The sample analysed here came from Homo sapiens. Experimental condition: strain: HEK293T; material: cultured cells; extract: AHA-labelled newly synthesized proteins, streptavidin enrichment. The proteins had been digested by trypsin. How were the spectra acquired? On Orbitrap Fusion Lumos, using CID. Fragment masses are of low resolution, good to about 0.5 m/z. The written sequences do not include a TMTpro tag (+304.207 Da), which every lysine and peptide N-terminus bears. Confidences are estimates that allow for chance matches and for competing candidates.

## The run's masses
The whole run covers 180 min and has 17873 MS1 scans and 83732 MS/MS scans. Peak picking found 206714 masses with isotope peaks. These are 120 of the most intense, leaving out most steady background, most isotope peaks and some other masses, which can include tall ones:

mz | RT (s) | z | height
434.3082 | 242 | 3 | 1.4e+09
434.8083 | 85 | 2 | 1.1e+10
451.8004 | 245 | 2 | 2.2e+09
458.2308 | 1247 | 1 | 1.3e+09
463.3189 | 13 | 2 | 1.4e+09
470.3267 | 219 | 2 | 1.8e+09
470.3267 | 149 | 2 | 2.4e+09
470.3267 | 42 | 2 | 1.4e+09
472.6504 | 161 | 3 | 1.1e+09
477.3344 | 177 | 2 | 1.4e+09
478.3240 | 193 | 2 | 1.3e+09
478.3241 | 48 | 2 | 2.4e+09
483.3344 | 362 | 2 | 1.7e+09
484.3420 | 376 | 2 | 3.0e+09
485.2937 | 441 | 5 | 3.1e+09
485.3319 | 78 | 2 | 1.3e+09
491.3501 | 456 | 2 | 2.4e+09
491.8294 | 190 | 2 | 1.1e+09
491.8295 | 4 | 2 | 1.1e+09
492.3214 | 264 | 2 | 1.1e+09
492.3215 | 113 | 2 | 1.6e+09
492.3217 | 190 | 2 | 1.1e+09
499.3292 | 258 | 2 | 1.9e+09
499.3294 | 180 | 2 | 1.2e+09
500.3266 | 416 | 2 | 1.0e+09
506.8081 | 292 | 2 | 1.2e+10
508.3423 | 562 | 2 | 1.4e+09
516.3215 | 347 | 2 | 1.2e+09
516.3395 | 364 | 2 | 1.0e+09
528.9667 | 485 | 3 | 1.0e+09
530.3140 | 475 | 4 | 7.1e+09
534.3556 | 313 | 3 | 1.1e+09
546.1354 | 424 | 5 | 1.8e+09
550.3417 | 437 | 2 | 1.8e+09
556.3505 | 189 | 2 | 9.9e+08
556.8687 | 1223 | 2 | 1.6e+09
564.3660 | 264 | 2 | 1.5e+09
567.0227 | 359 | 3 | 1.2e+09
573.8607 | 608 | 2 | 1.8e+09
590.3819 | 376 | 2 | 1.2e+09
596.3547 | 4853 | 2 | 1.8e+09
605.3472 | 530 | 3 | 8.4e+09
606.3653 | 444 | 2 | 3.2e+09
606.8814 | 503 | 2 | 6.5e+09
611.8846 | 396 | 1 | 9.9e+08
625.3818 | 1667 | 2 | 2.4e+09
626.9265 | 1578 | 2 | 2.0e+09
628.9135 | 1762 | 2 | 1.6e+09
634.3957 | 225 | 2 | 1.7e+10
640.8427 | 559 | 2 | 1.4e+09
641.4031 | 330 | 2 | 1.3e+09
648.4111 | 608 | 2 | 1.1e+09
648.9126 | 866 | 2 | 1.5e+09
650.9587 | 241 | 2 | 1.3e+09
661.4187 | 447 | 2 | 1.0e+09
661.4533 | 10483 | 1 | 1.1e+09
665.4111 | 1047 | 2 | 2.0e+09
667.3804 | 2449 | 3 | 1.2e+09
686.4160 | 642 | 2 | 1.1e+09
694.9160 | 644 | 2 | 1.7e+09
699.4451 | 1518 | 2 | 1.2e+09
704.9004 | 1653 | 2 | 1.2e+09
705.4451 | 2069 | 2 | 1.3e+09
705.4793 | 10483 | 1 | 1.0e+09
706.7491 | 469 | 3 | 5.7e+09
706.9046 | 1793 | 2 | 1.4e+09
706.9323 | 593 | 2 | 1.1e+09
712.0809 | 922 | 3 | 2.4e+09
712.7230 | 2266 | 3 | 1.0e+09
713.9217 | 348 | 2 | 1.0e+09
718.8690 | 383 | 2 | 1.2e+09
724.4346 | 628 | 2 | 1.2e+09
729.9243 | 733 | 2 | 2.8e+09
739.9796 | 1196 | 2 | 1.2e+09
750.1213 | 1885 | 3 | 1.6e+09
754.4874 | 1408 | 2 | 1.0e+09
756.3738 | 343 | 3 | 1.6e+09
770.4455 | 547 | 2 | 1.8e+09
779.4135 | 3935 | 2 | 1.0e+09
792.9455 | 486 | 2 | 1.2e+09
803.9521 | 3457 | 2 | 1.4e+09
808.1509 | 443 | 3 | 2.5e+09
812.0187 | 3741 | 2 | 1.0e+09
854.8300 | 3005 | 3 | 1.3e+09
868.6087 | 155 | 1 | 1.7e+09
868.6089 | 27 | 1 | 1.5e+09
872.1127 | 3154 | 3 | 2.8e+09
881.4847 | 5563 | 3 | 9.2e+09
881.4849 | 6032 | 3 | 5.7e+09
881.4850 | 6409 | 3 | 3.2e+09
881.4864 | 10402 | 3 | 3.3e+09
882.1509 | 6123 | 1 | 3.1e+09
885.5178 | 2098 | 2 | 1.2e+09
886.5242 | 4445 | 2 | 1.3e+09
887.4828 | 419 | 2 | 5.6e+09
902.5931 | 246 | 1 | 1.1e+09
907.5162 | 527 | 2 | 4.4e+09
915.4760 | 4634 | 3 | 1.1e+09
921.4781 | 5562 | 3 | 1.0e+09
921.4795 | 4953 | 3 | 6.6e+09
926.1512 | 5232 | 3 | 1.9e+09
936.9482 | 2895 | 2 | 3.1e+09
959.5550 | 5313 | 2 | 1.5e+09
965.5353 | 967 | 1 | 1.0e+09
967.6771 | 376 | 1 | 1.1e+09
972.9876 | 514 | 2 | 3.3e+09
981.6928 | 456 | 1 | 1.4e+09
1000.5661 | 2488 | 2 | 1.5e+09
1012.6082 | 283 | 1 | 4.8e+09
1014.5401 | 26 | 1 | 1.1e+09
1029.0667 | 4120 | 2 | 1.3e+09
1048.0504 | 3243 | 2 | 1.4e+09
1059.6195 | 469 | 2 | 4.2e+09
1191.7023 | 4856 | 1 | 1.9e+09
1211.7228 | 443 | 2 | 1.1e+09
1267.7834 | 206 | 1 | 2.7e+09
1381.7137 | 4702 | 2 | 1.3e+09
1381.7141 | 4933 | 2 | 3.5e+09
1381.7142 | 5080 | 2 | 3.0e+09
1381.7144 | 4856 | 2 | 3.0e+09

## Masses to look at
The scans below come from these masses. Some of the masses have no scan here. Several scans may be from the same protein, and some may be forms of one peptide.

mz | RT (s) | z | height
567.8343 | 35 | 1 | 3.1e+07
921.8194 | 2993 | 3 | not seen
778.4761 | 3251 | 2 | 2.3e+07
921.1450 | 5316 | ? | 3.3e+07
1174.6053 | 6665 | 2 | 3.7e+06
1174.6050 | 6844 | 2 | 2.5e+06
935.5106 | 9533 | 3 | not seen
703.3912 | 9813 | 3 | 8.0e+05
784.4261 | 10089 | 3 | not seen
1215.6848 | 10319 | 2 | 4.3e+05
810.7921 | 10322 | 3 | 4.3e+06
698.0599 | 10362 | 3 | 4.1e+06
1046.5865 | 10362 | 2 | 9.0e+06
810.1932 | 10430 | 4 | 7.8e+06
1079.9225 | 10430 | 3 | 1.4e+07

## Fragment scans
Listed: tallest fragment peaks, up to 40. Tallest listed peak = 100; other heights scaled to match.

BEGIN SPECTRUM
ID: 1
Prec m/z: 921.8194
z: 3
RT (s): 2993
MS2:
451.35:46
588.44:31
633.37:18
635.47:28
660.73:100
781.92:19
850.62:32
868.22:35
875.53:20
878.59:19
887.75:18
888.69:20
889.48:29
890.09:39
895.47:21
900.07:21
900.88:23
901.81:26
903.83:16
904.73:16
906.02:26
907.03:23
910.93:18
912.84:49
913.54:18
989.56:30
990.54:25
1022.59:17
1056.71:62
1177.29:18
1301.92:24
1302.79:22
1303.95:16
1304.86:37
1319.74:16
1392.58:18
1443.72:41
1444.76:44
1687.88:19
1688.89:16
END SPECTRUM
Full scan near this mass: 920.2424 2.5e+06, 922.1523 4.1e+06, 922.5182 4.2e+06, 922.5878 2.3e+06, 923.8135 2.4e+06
Top hit: QAEIENPLEDPVTGDYVHK picked at isotope +1 (65%); or QAEIEN(deam)PLEDPVTGDYVHK (20%)
Source protein: V-type proton ATPase 116 kDa subunit a 1 (ATP6V0A1, Q93050)
Assigned peaks (first sequence):
* 451.35 = y1
* 588.44 = y2
* 633.37 = b3
* 660.73 = y9²⁺
* 850.62 = y4
* 875.53 = b5
* 878.59 = y13-H2O²⁺
* 887.75 = y13²⁺
* 989.56 = b6
* 1022.59 = y6
* 1056.71 = y16-H2O²⁺
* 1319.74 = y9
* 1443.72 = b10
* 1444.76 = b10 isotope

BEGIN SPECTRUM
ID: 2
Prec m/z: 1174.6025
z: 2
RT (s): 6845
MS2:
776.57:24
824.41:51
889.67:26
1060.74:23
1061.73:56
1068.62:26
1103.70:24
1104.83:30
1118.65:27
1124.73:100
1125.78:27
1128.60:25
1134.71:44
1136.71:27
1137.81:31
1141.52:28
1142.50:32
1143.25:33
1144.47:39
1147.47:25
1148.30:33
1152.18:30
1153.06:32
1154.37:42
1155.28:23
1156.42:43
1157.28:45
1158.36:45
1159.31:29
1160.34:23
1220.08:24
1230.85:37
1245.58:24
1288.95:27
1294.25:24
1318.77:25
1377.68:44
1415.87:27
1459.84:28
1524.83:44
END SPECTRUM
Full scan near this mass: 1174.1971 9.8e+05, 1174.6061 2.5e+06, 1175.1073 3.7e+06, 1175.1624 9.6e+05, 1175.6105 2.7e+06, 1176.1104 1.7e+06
Top hit: LQQENLAEFFPQNYFR (90%)
Source protein: Telomere length regulation protein TEL2 homolog (TELO2, Q9Y4R8)
Assigned peaks:
* 824.41 = y6
* 889.67 = a5
* 1118.65 = y8
* 1230.85 = b8
* 1318.77 = y10
* 1377.68 = b9
* 1524.83 = b10

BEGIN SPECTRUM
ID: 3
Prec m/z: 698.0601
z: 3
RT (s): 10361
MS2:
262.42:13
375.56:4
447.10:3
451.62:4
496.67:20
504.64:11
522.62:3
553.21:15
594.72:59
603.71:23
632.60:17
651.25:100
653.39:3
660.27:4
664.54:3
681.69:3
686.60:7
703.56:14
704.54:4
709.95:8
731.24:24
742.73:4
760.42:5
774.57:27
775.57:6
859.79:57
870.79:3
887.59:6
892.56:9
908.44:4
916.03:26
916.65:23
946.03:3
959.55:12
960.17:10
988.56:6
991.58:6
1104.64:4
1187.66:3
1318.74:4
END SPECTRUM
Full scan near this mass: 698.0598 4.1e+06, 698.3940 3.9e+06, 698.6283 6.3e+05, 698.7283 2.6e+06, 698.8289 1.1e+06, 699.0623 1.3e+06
Top hit: MDILDVLTLAAQELSR (99%)
Source protein: Telomere length regulation protein TEL2 homolog (TELO2, Q9Y4R8)
Assigned peaks:
* 262.42 = y2
* 375.56 = y3
* 496.67 = b6²⁺
* 504.64 = y4
* 553.21 = b7²⁺
* 594.72 = b8-H2O²⁺
* 603.71 = b8²⁺
* 632.60 = y5
* 651.25 = b9-H2O²⁺
* 660.27 = b9²⁺
* 664.54 = b3
* 703.56 = y6
* 704.54 = y6 isotope
* 731.24 = b11²⁺
* 774.57 = y7
* 775.57 = y7 isotope
* 859.79 = b13²⁺
* 887.59 = y8
* 892.56 = b5
* 916.03 = b14²⁺
* 959.55 = b15²⁺
* 988.56 = y9
* 991.58 = b6
* 1104.64 = b7
* 1318.74 = b9

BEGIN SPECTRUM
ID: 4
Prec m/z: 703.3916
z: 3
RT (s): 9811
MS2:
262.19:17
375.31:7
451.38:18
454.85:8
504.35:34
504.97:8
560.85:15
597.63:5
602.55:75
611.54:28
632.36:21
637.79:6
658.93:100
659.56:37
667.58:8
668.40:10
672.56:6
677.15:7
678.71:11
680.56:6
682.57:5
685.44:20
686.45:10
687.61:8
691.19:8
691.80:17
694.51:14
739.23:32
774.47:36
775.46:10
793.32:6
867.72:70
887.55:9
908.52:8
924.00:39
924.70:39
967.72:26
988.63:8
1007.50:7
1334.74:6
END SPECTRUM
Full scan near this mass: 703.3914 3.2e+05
Compared with scan 3, the neutral mass is about 15.99 Da heavier. Shared peaks include that scan's y2, y3, y4, y5, y7, y8 and y9. Moved by the same mass, divided by the ion's charge: scan 3's b3 to 680.56, b5 to 908.52, b6 to 1007.50, b7²⁺ to 560.85, b8²⁺ to 611.54.
Top hit: M(ox)DILDVLTLAAQELSR (99%)
Source protein: Telomere length regulation protein TEL2 homolog (TELO2, Q9Y4R8)
Assigned peaks:
* 262.19 = y2
* 375.31 = y3
* 454.85 = b5²⁺
* 504.35 = y4
* 560.85 = b7²⁺
* 602.55 = b8-H2O²⁺
* 611.54 = b8²⁺
* 632.36 = y5
* 680.56 = b3
* 685.44 = y6-H2O
* 686.45 = y6-H2O isotope
* 694.51 = b10-H2O²⁺
* 739.23 = b11²⁺
* 774.47 = y7
* 867.72 = b13²⁺
* 887.55 = y8
* 908.52 = b5
* 924.00 = b14²⁺
* 967.72 = b15²⁺
* 988.63 = y9
* 1007.50 = b6
* 1334.74 = b9

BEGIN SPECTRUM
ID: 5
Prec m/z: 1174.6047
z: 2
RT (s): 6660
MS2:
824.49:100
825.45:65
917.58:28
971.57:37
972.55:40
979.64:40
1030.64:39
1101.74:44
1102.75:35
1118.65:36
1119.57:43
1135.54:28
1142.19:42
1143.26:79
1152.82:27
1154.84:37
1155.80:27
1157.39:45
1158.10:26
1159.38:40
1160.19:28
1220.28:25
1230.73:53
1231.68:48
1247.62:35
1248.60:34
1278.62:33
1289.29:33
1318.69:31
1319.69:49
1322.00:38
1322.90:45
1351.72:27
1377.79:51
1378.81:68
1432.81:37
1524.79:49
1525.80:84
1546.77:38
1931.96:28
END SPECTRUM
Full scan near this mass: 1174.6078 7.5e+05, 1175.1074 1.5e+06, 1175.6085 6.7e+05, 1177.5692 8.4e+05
Same precursor as scan 2, but 3 min earlier. The peaks in common include scan 2's b8, b9, b10, y6, y8 and y10.
Top hit: LQQENLAEFFPQNYFR (90%)
Source protein: Telomere length regulation protein TEL2 homolog (TELO2, Q9Y4R8)
Assigned peaks:
* 824.49 = y6
* 825.45 = y6 isotope
* 917.58 = b5
* 971.57 = y7
* 1030.64 = b6
* 1101.74 = b7
* 1102.75 = b7 isotope
* 1118.65 = y8
* 1230.73 = b8
* 1231.68 = b8 isotope
* 1247.62 = y9
* 1248.60 = y9 isotope
* 1318.69 = y10
* 1377.79 = b9
* 1524.79 = b10

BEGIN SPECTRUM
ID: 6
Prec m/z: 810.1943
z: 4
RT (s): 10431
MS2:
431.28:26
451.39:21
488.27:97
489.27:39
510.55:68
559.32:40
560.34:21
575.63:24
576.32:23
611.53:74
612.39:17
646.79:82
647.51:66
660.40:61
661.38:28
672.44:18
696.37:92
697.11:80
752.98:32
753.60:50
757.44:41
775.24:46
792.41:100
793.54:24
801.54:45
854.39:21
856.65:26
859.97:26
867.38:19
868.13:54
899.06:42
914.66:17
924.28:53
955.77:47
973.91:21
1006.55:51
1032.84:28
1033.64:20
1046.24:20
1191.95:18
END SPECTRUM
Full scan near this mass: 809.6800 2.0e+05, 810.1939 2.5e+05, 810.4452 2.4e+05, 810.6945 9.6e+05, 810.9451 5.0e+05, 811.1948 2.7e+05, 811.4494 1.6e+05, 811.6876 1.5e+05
Top hit: VGAGAPVYMAAVLEYLTAEILELAGNAAR (90%)
Source protein: Histone H2A type 2-A (H2AC18, Q6FI13) (or a close relative)
Assigned peaks:
* 431.28 = y4
* 488.27 = y5
* 489.27 = y5 isotope
* 559.32 = y6
* 660.40 = b5
* 661.38 = b5 isotope
* 672.44 = y7
* 757.44 = b6
* 801.54 = y8
* 856.65 = b7
* 867.38 = y16²⁺
* 899.06 = b15²⁺
* 914.66 = y9
* 924.28 = y17²⁺
* 955.77 = b16²⁺
* 973.91 = y18²⁺
* 1032.84 = b18-H2O²⁺
* 1191.95 = y22²⁺

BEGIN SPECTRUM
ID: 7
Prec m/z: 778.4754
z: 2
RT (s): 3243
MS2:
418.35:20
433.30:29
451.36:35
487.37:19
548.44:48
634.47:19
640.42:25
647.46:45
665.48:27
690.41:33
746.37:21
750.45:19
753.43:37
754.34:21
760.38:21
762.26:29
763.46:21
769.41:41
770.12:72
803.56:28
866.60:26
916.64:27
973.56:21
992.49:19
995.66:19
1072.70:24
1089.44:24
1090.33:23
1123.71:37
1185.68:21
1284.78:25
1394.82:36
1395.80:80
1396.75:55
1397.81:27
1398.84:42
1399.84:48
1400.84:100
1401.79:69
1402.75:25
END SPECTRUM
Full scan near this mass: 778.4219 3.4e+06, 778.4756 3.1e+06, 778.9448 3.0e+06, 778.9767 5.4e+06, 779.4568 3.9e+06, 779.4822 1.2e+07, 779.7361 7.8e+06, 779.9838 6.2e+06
Top hit: QQEILGVLVPR (99%)
Source protein: Telomere length regulation protein TEL2 homolog (TELO2, Q9Y4R8)
Assigned peaks:
* 433.30 = b1
* 640.42 = y6
* 690.41 = b3
* 753.43 = y7
* 754.34 = y7 isotope
* 769.41 = p-H2O²⁺
* 803.56 = b4
* 866.60 = y8
* 916.64 = b5
* 973.56 = b6
* 995.66 = y9
* 1072.70 = b7
* 1123.71 = y10
* 1185.68 = b8
* 1284.78 = b9

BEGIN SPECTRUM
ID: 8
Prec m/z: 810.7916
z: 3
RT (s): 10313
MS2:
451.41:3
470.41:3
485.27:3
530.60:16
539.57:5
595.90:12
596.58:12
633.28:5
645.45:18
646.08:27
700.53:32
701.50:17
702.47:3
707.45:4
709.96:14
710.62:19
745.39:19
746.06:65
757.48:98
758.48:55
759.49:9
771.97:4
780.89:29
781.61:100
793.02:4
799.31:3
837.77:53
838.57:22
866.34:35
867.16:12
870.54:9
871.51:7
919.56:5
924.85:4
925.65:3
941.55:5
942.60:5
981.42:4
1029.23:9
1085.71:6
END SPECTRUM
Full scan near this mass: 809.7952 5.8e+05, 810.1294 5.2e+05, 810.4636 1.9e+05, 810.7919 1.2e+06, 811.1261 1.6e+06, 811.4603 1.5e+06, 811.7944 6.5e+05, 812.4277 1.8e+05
Top hit: AMEAVLTGLVEAALGPEVLSR (90%)
Source protein: Telomere length regulation protein TEL2 homolog (TELO2, Q9Y4R8)
Assigned peaks:
* 595.90 = b9²⁺
* 645.45 = b10²⁺
* 700.53 = y6
* 701.50 = y6 isotope
* 707.45 = b4
* 709.96 = b11²⁺
* 745.39 = b12²⁺
* 757.48 = y7
* 758.48 = y7 isotope
* 771.97 = b13-H2O²⁺
* 780.89 = b13²⁺
* 837.77 = b14²⁺
* 866.34 = b15²⁺
* 870.54 = y8
* 919.56 = b6
* 941.55 = y9

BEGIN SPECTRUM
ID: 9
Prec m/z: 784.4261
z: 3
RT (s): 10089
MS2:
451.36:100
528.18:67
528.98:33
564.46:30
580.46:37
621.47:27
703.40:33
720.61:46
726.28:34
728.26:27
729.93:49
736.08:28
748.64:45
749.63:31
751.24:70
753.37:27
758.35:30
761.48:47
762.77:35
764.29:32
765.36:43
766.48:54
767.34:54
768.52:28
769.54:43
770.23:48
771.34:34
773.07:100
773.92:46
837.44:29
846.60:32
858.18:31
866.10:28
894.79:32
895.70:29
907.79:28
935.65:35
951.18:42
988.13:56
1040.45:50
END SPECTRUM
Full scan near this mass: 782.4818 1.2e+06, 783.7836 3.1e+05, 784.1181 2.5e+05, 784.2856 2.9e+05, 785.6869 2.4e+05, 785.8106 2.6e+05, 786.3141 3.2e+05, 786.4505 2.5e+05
Top hit: QMLQSEHPFVNGVEK (98%)
Source protein: Cerebellar degeneration-related protein 2 (CDR2, Q01850)
Assigned peaks:
* 451.36 = y1
* 564.46 = b2
* 580.46 = y2
* 894.79 = y13²⁺
* 951.18 = b14²⁺

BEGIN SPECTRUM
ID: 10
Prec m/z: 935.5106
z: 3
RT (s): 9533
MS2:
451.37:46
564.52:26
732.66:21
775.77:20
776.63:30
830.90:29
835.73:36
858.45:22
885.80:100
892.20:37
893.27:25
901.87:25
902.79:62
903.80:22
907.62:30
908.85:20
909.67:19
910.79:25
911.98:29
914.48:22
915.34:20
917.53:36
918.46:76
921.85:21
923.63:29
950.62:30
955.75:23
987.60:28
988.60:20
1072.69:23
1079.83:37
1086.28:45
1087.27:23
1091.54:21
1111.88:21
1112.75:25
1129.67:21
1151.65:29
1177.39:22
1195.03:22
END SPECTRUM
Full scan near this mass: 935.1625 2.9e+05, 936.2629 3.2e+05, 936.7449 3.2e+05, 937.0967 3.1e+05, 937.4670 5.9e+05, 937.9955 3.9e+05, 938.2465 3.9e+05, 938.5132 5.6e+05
Top hit: no peptide assigned

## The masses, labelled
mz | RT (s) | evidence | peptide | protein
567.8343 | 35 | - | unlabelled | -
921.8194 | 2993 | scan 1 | QAEIENPLEDPVTGDYVHK picked at isotope +1 (uncertain) | ATP6V0A1
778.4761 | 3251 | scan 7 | QQEILGVLVPR | TELO2
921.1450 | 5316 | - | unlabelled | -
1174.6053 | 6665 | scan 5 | LQQENLAEFFPQNYFR | TELO2
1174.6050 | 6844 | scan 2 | LQQENLAEFFPQNYFR | TELO2
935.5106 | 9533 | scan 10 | unlabelled | -
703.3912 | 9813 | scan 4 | M(ox)DILDVLTLAAQELSR | TELO2
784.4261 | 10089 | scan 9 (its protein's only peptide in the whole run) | QMLQSEHPFVNGVEK | CDR2 (rests on one peptide)
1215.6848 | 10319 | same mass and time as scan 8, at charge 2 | AMEAVLTGLVEAALGPEVLSR | TELO2
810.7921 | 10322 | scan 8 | AMEAVLTGLVEAALGPEVLSR | TELO2
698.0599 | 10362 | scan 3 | MDILDVLTLAAQELSR | TELO2
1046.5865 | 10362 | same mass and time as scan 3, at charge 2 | MDILDVLTLAAQELSR | TELO2
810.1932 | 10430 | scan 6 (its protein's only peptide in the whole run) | VGAGAPVYMAAVLEYLTAEILELAGNAAR | H2AC18 (or a close relative) (rests on one peptide)
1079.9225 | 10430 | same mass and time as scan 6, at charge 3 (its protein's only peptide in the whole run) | VGAGAPVYMAAVLEYLTAEILELAGNAAR | H2AC18 (or a close relative) (rests on one peptide)

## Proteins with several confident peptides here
- Scans 2, 3, 4, 5, 7 and 8: 4 peptides of Telomere length regulation protein TEL2 homolog (TELO2, Q9Y4R8). These scans cover residues 171-186, 227-237, 263-283 and 610-625 of its 837 residues.